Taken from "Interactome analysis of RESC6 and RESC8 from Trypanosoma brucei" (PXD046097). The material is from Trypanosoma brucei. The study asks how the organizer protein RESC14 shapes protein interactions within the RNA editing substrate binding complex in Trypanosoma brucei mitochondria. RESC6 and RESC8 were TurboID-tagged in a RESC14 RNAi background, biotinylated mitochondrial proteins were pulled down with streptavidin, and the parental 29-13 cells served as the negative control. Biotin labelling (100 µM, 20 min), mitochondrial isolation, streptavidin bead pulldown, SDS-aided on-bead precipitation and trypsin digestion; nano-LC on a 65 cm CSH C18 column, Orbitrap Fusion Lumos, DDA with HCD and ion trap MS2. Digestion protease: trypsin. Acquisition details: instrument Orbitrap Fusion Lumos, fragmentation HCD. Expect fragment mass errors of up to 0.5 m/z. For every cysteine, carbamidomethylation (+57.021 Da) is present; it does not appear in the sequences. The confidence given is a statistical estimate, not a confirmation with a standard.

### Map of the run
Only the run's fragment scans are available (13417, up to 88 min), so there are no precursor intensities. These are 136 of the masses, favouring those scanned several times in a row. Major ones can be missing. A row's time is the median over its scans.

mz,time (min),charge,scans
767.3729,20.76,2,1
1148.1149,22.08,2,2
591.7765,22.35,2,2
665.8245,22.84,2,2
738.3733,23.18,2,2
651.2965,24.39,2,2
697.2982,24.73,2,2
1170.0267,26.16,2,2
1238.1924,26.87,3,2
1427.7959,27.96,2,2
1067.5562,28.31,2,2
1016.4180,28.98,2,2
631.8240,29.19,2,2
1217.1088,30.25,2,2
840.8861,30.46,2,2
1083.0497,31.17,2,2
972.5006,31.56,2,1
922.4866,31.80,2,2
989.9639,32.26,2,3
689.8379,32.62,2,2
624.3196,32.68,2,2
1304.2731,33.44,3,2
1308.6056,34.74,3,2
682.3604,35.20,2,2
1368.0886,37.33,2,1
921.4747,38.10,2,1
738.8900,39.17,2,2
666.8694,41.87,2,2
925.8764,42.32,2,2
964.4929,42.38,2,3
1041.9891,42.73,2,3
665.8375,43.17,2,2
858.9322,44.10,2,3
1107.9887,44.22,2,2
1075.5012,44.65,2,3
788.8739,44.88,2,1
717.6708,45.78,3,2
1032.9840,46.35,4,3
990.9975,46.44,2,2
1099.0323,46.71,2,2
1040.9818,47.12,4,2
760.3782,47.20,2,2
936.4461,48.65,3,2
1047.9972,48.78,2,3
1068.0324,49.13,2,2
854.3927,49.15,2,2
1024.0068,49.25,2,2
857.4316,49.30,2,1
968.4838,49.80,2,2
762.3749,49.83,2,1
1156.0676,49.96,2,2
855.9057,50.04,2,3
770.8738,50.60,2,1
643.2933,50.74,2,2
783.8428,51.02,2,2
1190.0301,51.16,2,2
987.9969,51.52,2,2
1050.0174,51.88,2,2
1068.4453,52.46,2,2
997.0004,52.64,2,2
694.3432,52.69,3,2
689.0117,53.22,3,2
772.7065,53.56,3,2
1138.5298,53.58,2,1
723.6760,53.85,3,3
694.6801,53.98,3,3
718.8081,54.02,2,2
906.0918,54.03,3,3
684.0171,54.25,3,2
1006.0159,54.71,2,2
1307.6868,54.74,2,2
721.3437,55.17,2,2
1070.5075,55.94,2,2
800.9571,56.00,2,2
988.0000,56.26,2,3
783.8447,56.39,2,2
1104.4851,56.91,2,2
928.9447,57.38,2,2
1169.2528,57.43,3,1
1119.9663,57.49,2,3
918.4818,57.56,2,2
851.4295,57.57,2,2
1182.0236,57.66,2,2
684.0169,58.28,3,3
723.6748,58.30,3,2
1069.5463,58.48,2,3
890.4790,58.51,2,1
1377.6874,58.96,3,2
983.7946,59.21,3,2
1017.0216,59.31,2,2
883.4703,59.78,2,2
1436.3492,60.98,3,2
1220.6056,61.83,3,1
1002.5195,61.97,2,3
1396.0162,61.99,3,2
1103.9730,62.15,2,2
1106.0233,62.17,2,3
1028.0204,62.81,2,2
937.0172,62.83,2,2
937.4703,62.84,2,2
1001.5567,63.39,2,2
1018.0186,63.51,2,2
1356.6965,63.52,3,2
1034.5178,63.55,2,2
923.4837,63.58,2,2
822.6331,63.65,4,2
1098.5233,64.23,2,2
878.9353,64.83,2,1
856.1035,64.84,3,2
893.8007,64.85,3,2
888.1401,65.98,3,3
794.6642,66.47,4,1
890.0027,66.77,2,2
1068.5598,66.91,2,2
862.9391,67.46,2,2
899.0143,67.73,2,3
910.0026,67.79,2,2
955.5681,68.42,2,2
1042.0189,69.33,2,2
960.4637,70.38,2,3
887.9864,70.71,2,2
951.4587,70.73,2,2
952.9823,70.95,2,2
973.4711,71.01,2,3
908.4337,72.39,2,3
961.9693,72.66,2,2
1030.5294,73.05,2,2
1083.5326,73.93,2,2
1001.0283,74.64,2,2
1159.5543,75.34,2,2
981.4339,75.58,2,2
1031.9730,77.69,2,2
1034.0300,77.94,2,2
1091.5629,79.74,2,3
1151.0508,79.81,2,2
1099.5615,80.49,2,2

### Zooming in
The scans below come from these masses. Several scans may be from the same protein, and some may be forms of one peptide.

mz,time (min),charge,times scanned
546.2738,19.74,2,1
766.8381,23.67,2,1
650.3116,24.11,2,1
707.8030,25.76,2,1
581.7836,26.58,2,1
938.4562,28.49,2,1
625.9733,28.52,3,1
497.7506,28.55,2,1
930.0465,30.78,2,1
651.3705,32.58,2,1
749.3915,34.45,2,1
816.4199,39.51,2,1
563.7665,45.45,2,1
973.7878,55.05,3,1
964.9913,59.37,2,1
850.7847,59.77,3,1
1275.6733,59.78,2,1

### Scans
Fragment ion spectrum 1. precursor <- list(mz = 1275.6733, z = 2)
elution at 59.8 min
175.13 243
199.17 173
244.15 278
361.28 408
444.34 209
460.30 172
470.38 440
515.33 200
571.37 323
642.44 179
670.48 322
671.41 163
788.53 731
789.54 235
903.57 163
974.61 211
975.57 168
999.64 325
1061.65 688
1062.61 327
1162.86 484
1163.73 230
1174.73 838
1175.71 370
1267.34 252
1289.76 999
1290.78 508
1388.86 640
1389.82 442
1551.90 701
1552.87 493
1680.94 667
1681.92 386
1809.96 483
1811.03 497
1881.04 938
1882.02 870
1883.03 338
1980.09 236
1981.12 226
Top hit: LLKDTVAEEYVDLSADNTLVSVR, high
Source protein: Uncharacterized protein (Tb10.389.1160, Q388Z1)
Peak assignments: 175.13 (y1) | 361.28 (y3) | 460.30 (y4) | 788.53 (y7) | 903.57 (y8) | 974.61 (y9) | 1061.65 (y10) | 1174.73 (y11) | 1289.76 (y12) | 1388.86 (y13) | 1551.90 (y14) | 1680.94 (y15) | 1809.96 (y16) | 1881.04 (y17) | 1980.09 (y18) | 1162.86 (y21 2+) | 470.38 (b4) | 571.37 (b5) | 670.48 (b6) | 999.64 (b9) | 199.17 (a2) | 642.44 (a6) | 671.41 (b6 13C) | 789.54 (y7 13C) | 975.57 (y9 13C) | 1062.61 (y10 13C) | 1175.71 (y11 13C) | 1290.78 (y12 13C) | 1389.82 (y13 13C) | 1552.87 (y14 13C) | 1681.92 (y15 13C) | 1811.03 (y16 13C) | 1882.02 (y17 13C) | 1981.12 (y18 13C)

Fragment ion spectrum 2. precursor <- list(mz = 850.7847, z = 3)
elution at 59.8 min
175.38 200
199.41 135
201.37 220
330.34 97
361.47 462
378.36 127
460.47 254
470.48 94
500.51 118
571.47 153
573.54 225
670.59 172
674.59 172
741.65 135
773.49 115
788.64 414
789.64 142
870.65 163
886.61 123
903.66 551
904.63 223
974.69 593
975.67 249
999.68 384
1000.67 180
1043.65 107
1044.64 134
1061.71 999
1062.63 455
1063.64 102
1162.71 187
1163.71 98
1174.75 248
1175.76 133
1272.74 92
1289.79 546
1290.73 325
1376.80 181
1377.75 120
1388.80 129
The same neutral mass as scan 1, at another charge and at about the same time. Shared peaks include that scan's y4, y7, y8, y9, y10, y11, y12 and y13.
Top hit: LLKDTVAEEYVDLSADNTLVSVR, high
Source protein: Uncharacterized protein (Tb10.389.1160, Q388Z1)
Peak assignments: 175.38 (y1) | 361.47 (y3) | 460.47 (y4) | 573.54 (y5) | 674.59 (y6) | 788.64 (y7) | 903.66 (y8) | 974.69 (y9) | 1061.71 (y10) | 1174.75 (y11) | 1289.79 (y12) | 1388.80 (y13) | 470.48 (b4) | 571.47 (b5) | 670.59 (b6) | 741.65 (b7) | 870.65 (b8) | 999.68 (b9) | 500.51 (b9 2+) | 1376.80 (b12) | 886.61 (y8-NH3) | 1043.65 (y10-H2O) | 1044.64 (y10-NH3) | 199.41 (a2) | 1162.71 (b10 or y21 2+) | 789.64 (y7 13C) | 904.63 (y8 13C) | 975.67 (y9 13C) | 1000.67 (b9 13C) | 1062.63 (y10 13C) | 1175.76 (y11 13C) | 1290.73 (y12 13C) | 1377.75 (b12 13C)

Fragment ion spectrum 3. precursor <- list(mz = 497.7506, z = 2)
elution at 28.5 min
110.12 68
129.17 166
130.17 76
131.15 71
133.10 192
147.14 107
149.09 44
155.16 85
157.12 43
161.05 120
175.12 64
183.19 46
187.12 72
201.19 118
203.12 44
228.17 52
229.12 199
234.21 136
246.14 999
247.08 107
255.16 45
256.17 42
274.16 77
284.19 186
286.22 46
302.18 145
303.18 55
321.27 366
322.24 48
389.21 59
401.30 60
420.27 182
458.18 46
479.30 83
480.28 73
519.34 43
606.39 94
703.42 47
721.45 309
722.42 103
Top hit: CIDSVVSSK, high
Source protein: ATP synthase subunit gamma, mitochondrial (ATPF1G, A0A161CFW5)
Peak assignments: 147.14 (y1) | 234.21 (y2) | 321.27 (y3) | 420.27 (y4) | 519.34 (y5) | 606.39 (y6) | 721.45 (y7) | 274.16 (b2) | 389.21 (b3) | 129.17 (y1-H2O) | 703.42 (y7-H2O) | 458.18 (b4-H2O) | 133.10 (a1) | 246.14 (a2) | 722.42 (y7 13C)

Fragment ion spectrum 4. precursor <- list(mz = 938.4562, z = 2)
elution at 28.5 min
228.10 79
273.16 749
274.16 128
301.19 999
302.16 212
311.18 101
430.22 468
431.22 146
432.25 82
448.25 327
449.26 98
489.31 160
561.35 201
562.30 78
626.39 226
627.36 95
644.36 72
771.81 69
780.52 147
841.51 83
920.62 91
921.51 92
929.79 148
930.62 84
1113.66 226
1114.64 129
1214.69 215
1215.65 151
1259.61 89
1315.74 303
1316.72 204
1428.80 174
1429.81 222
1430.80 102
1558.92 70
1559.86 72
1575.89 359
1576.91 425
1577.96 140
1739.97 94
Top hit: HYFLTTGSQSQHGDVAK, high
Source protein: Uncharacterized protein (Tb10.389.1160, Q388Z1)
Peak assignments: 489.31 (y5) | 626.39 (y6) | 841.51 (y8) | 1113.66 (y11) | 1214.69 (y12) | 1315.74 (y13) | 1428.80 (y14) | 1575.89 (y15) | 301.19 (b2) | 448.25 (b3) | 561.35 (b4) | 780.52 (b14 2+) | 1558.92 (y15-NH3) | 430.22 (b3-H2O) | 644.36 (b5-H2O) | 273.16 (a2) | 929.79 (p-H2O 2+) | 431.22 (b3-H2O 13C) | 449.26 (b3 13C) | 562.30 (b4 13C) | 627.36 (y6 13C) | 1114.64 (y11 13C) | 1215.65 (y12 13C) | 1316.72 (y13 13C) | 1576.91 (y15 13C)

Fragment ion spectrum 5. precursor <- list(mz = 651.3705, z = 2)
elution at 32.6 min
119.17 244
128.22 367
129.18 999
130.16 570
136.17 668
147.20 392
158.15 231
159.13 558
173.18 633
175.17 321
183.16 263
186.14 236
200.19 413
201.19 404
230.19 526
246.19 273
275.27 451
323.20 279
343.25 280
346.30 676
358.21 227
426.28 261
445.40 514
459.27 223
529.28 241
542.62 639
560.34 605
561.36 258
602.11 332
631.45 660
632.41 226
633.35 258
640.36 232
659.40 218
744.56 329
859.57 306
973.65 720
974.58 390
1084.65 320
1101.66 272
Top hit: VTQNDIWVAKK, high
Source protein: Uncharacterized protein (Tb10.389.1160, Q388Z1)
Peak assignments: 147.20 (y1) | 275.27 (y2) | 346.30 (y3) | 445.40 (y4) | 631.45 (y5) | 744.56 (y6) | 859.57 (y7) | 973.65 (y8) | 1101.66 (y9) | 602.11 (y10 2+) | 129.18 (y1-H2O) | 183.16 (b2-H2O) | 426.28 (b4-NH3) | 173.18 (a2) | 159.13 (imm(W)) | 632.41 (y5 13C) | 974.58 (y8 13C)

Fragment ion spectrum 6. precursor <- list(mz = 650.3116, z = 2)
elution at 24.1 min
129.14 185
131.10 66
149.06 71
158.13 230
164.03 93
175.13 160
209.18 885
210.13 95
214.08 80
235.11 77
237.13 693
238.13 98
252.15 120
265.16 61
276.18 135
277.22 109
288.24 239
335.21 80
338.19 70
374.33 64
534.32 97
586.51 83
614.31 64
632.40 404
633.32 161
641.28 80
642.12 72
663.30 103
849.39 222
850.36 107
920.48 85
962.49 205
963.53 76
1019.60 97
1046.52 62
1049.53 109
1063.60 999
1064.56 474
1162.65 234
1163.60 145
Top hit: HVTLGEEQACR, high
Source protein: Uncharacterized protein (Tb10.389.1160, Q388Z1)
Peak assignments: 175.13 (y1) | 335.21 (y2) | 534.32 (y4) | 663.30 (y5) | 849.39 (y7) | 962.49 (y8) | 1063.60 (y9) | 1162.65 (y10) | 237.13 (b2) | 338.19 (b3) | 158.13 (y1-NH3) | 1046.52 (y9-NH3) | 209.18 (a2) | 641.28 (p-H2O 2+) | 850.36 (y7 13C) | 963.53 (y8 13C) | 1064.56 (y9 13C) | 1163.60 (y10 13C)

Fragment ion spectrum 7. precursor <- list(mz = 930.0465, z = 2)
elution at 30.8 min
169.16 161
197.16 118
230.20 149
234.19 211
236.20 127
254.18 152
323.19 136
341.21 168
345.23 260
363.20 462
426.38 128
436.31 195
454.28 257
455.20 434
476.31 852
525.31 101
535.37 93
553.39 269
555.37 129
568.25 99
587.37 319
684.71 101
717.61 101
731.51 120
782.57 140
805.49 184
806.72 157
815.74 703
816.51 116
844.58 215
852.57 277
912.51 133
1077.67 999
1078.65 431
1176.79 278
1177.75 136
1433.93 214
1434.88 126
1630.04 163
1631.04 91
Top hit: TKPVGSIVPKPAEAHLSK, fairly high
Source protein: Uncharacterized protein (Tb10.389.1160, Q388Z1)
Peak assignments: 234.19 (y2) | 555.37 (y5) | 852.57 (y8) | 1077.67 (y10) | 1176.79 (y11) | 1433.93 (y14) | 717.61 (y14 2+) | 1630.04 (y16) | 815.74 (y16 2+) | 230.20 (b2) | 426.38 (b4) | 782.57 (b8) | 553.39 (b6-NH3) | 1078.65 (y10 13C) | 1177.75 (y11 13C) | 1434.88 (y14 13C) | 1631.04 (y16 13C)

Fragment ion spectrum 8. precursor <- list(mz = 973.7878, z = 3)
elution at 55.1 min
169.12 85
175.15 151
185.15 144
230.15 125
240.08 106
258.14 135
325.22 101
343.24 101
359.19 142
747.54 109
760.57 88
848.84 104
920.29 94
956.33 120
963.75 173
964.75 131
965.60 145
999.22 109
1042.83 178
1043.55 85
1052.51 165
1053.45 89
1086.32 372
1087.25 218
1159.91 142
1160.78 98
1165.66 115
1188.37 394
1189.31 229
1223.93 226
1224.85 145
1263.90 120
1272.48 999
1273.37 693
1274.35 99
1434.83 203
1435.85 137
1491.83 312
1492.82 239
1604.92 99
Top hit: SSTTPAGFSSASFTAGLGEENERLESMR, fairly high
Source protein: Uncharacterized protein (Tb10.70.6640, Q38C99)
Peak assignments: 760.57 (y13 2+) | 963.75 (y17 2+) | 999.22 (y18 2+) | 1042.83 (y19 2+) | 1086.32 (y20 2+) | 1159.91 (y21 2+) | 1188.37 (y22 2+) | 1223.93 (y23 2+) | 1272.48 (y24 2+) | 848.84 (y24 3+) | 258.14 (b3-H2O) | 359.19 (b4-H2O) | 175.15 (y1 or b2) | 920.29 (y16 2+ or y7) | 1263.90 (b25 2+ or y24-NH3 2+)

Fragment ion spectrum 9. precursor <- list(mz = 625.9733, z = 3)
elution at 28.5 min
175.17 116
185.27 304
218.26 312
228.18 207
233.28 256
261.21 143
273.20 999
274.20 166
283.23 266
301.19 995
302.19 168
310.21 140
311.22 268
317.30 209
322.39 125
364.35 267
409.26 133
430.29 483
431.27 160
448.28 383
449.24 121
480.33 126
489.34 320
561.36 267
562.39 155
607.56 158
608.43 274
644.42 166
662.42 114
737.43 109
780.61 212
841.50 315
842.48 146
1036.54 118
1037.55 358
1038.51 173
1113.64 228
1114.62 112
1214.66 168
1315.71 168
Same neutral mass as scan 4, at another charge and at about the same time. The peaks in common include scan 4's b3, b4, b14 2+, y5, y8, y11, y12 and y13.
Top hit: HYFLTTGSQSQHGDVAK, high
Source protein: Uncharacterized protein (Tb10.389.1160, Q388Z1)
Peak assignments: 218.26 (y2) | 317.30 (y3) | 489.34 (y5) | 841.50 (y8) | 1113.64 (y11) | 1214.66 (y12) | 1315.71 (y13) | 301.19 (b2) | 448.28 (b3) | 561.36 (b4) | 662.42 (b5) | 780.61 (b14 2+) | 737.43 (y7-NH3) | 283.23 (b2-H2O) | 430.29 (b3-H2O) | 644.42 (b5-H2O) | 273.20 (a2) | 431.27 (b3-H2O 13C) | 449.24 (b3 13C) | 842.48 (y8 13C) | 1114.62 (y11 13C)

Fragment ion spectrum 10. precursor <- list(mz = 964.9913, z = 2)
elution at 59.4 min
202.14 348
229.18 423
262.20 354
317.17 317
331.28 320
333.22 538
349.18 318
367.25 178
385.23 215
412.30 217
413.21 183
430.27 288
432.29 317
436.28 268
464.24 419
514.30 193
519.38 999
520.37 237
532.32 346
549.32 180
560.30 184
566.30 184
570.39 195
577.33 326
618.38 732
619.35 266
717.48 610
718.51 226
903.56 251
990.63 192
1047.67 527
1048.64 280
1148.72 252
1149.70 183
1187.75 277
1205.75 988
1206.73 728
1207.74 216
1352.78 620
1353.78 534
Top hit: IDSNFFGTGSSVVVSVADK, high
Source protein: Uncharacterized protein (Tb10.389.1160, Q388Z1)
Peak assignments: 262.20 (y2) | 333.22 (y3) | 432.29 (y4) | 519.38 (y5) | 618.38 (y6) | 717.48 (y7) | 903.56 (y9) | 990.63 (y10) | 1047.67 (y11) | 1148.72 (y12) | 1205.75 (y13) | 1352.78 (y14) | 229.18 (b2) | 430.27 (b4) | 577.33 (b5) | 1187.75 (y13-H2O) | 412.30 (b4-H2O) | 560.30 (b5-NH3) | 549.32 (a5) | 520.37 (y5 13C) | 619.35 (y6 13C) | 718.51 (y7 13C) | 1048.64 (y11 13C) | 1149.70 (y12 13C) | 1206.73 (y13 13C) | 1353.78 (y14 13C)

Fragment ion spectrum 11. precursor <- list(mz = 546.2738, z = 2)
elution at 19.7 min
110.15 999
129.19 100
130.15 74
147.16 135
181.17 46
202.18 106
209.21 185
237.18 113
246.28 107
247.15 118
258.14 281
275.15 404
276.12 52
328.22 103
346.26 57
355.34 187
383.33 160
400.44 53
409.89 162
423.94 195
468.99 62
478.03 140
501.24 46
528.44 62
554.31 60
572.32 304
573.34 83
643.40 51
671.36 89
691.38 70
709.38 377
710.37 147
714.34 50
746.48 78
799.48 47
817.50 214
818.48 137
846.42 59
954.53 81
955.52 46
Top hit: HHATFDHVK, high
Source protein: Uncharacterized protein (Tb10.389.1160, Q388Z1)
Peak assignments: 147.16 (y1) | 246.28 (y2) | 383.33 (y3) | 746.48 (y6) | 817.50 (y7) | 954.53 (y8) | 478.03 (y8 2+) | 275.15 (b2) | 346.26 (b3) | 709.38 (b6) | 355.34 (b6 2+) | 846.42 (b7) | 423.94 (b7 2+) | 129.19 (y1-H2O) | 799.48 (y7-H2O) | 400.44 (y7-H2O 2+) | 468.99 (y8-H2O 2+) | 258.14 (b2-NH3) | 328.22 (b3-H2O) | 691.38 (b6-H2O) | 247.15 (a2) | 710.37 (b6 13C) | 818.48 (y7 13C) | 955.52 (y8 13C)

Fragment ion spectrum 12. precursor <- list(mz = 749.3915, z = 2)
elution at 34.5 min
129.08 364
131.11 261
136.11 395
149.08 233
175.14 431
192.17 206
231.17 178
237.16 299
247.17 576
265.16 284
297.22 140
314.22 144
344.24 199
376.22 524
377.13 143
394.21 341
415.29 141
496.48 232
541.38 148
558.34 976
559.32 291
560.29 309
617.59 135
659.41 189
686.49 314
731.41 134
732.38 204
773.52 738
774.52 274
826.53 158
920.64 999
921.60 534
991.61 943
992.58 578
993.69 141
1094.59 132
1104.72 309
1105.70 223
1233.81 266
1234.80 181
Top hit: YTELAFSKPQASR, high
Source protein: ATP synthase subunit gamma, mitochondrial (ATPF1G, A0A161CFW5)
Peak assignments: 175.14 (y1) | 558.34 (y5) | 686.49 (y6) | 773.52 (y7) | 920.64 (y8) | 991.61 (y9) | 496.48 (y9 2+) | 1104.72 (y10) | 1233.81 (y11) | 617.59 (y11 2+) | 265.16 (b2) | 394.21 (b3) | 541.38 (y5-NH3) | 247.17 (b2-H2O) | 376.22 (b3-H2O) | 560.29 (b5-H2O) | 237.16 (a2) | 377.13 (b3-H2O 13C) | 559.32 (y5 13C) | 774.52 (y7 13C) | 921.60 (y8 13C) | 992.58 (y9 13C) | 1105.70 (y10 13C) | 1234.80 (y11 13C)

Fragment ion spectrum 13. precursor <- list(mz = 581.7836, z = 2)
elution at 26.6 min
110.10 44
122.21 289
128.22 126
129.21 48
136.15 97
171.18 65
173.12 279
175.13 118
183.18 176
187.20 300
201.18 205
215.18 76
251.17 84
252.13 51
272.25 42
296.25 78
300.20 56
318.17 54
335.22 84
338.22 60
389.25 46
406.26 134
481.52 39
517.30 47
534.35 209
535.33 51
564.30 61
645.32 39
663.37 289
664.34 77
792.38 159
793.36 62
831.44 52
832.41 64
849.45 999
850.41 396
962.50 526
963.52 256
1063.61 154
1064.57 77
Relative to scan 6, the neutral mass is about 137.06 Da lighter. The peaks in common include that scan's y1, y2, y4, y5, y7, y8 and y9. Moved by the same mass: that scan's b3 to 201.18 (b2 here).
Top hit: VTLGEEQACR, high
Source protein: Uncharacterized protein (Tb10.389.1160, Q388Z1)
Peak assignments: 175.13 (y1) | 335.22 (y2) | 406.26 (y3) | 534.35 (y4) | 663.37 (y5) | 792.38 (y6) | 849.45 (y7) | 962.50 (y8) | 1063.61 (y9) | 201.18 (b2) | 318.17 (y2-NH3) | 389.25 (y3-NH3) | 517.30 (y4-NH3) | 645.32 (y5-H2O) | 831.44 (y7-H2O) | 832.41 (y7-NH3) | 183.18 (b2-H2O) | 296.25 (b3-H2O) | 173.12 (a2) | 535.33 (y4 13C) | 664.34 (y5 13C) | 793.36 (y6 13C) | 850.41 (y7 13C) | 963.52 (y8 13C) | 1064.57 (y9 13C)

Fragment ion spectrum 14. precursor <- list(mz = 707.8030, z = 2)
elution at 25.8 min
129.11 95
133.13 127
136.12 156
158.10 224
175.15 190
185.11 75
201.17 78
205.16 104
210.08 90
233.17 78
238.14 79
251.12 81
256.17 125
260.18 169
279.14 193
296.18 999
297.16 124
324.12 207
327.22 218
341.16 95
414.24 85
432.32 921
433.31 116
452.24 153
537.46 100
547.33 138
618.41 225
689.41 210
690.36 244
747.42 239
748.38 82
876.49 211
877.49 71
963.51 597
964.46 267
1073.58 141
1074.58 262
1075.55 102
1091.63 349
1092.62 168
Top hit: CYQSEEADGSLR, high
Source protein: Uncharacterized protein (Tb10.389.1160, Q388Z1)
Peak assignments: 175.15 (y1) | 432.32 (y4) | 547.33 (y5) | 618.41 (y6) | 747.42 (y7) | 876.49 (y8) | 963.51 (y9) | 1091.63 (y10) | 324.12 (b2) | 452.24 (b3) | 158.10 (y1-NH3) | 414.24 (y4-H2O) | 1073.58 (y10-H2O) | 1074.58 (y10-NH3) | 537.46 (y10-H2O 2+) | 133.13 (a1) | 296.18 (a2) | 136.12 (imm(Y)) | 433.31 (y4 13C) | 748.38 (y7 13C) | 877.49 (y8 13C) | 964.46 (y9 13C) | 1075.55 (y10-NH3 13C) | 1092.62 (y10 13C)

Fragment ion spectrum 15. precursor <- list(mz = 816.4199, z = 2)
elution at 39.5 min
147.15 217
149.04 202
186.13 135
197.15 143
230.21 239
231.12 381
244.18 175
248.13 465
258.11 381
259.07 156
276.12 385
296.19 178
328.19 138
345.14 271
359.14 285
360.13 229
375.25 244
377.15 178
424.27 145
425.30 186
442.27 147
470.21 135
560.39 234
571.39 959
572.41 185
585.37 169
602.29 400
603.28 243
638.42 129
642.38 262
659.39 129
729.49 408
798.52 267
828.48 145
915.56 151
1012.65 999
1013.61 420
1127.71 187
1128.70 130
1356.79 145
Top hit: QFTQDPSVSAPVVEK, high
Source protein: Uncharacterized protein (Tb06.5F5.20, Q583S1)
Peak assignments: 147.15 (y1) | 375.25 (y3) | 571.39 (y5) | 642.38 (y6) | 729.49 (y7) | 828.48 (y8) | 915.56 (y9) | 1012.65 (y10) | 1127.71 (y11) | 377.15 (b3) | 258.11 (b2-H2O) | 359.14 (b3-H2O) | 602.29 (b5-H2O) | 248.13 (a2) | 276.12 (b2 or y2) | 1356.79 (y13 or b13) | 572.41 (y5 13C) | 1013.61 (y10 13C) | 1128.70 (y11 13C)

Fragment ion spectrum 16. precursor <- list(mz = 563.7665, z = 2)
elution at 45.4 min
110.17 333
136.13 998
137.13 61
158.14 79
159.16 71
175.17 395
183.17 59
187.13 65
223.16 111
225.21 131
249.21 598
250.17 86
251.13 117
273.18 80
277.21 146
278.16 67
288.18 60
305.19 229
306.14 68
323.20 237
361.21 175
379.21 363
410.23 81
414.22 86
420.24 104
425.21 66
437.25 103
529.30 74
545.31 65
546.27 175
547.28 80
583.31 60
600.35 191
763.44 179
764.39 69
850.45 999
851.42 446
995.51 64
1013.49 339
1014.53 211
Top hit: IYSYYFDR, high
Source protein: Uncharacterized protein (Tb10.389.1160, Q388Z1)
Peak assignments: 175.17 (y1) | 437.25 (y3) | 600.35 (y4) | 763.44 (y5) | 850.45 (y6) | 1013.49 (y7) | 277.21 (b2) | 158.14 (y1-NH3) | 273.18 (y2-NH3) | 420.24 (y3-NH3) | 583.31 (y4-NH3) | 995.51 (y7-H2O) | 249.21 (a2) | 136.13 (imm(Y)) | 764.39 (y5 13C) | 851.42 (y6 13C) | 1014.53 (y7 13C)

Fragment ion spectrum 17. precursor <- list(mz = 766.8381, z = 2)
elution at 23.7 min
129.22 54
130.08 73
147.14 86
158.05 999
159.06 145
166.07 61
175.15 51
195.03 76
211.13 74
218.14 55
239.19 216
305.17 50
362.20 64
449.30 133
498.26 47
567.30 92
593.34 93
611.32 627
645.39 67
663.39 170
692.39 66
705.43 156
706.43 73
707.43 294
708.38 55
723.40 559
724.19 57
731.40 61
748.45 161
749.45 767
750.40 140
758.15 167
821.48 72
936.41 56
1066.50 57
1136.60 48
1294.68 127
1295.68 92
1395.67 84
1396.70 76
Top hit: HTGTAEDEGWSGSAK, high
Source protein: Uncharacterized protein (Tb10.70.6640, Q38C99)
Peak assignments: 147.14 (y1) | 218.14 (y2) | 305.17 (y3) | 362.20 (y4) | 449.30 (y5) | 692.39 (y7) | 821.48 (y8) | 936.41 (y9) | 1136.60 (y11) | 1294.68 (y13) | 1395.67 (y14) | 239.19 (b2) | 129.22 (y1-H2O) | 130.08 (y1-NH3) | 1066.50 (b10-H2O) | 211.13 (a2) | 758.15 (p-H2O 2+) | 1295.68 (y13 13C) | 1396.70 (y14 13C)

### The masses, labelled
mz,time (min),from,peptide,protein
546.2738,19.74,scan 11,HHATFDHVK,Uncharacterized protein (Q388Z1)
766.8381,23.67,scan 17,HTGTAEDEGWSGSAK,Uncharacterized protein (Q38C99)
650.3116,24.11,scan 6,HVTLGEEQACR,Uncharacterized protein (Q388Z1)
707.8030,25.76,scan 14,CYQSEEADGSLR,Uncharacterized protein (Q388Z1)
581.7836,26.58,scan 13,VTLGEEQACR,Uncharacterized protein (Q388Z1)
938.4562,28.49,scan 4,HYFLTTGSQSQHGDVAK,Uncharacterized protein (Q388Z1)
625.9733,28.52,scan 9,HYFLTTGSQSQHGDVAK,Uncharacterized protein (Q388Z1)
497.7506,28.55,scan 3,CIDSVVSSK,ATPF1G
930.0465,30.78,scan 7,TKPVGSIVPKPAEAHLSK,Uncharacterized protein (Q388Z1)
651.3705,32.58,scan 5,VTQNDIWVAKK,Uncharacterized protein (Q388Z1)
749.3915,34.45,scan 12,YTELAFSKPQASR,ATPF1G
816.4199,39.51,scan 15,QFTQDPSVSAPVVEK,Tb06.5F5.20
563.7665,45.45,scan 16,IYSYYFDR,Uncharacterized protein (Q388Z1)
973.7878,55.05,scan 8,SSTTPAGFSSASFTAGLGEENERLESMR,Uncharacterized protein (Q38C99)
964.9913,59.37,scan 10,IDSNFFGTGSSVVVSVADK,Uncharacterized protein (Q388Z1)
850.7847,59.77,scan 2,LLKDTVAEEYVDLSADNTLVSVR,Uncharacterized protein (Q388Z1)
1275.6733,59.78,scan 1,LLKDTVAEEYVDLSADNTLVSVR,Uncharacterized protein (Q388Z1)

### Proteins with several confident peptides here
- Scans 1, 2, 4, 5, 6, 7, 9, 10, 11, 13, 14 and 16: 10 peptides of Uncharacterized protein (Tb10.389.1160, Q388Z1). These scans cover residues 48-58, 163-174, 180-197, 275-297, 365-383, 489-496, 627-643, 749-757 and 833-843 of its 850 residues.
- Scans 3 and 12: 2 peptides of ATP synthase subunit gamma, mitochondrial (ATPF1G, A0A161CFW5). These scans cover residues 49-61 and 93-101 of its 305 residues.
- Scans 8 and 17: 2 peptides of Uncharacterized protein (Tb10.70.6640, Q38C99). These scans cover residues 11-38 and 41-55 of its 244 residues.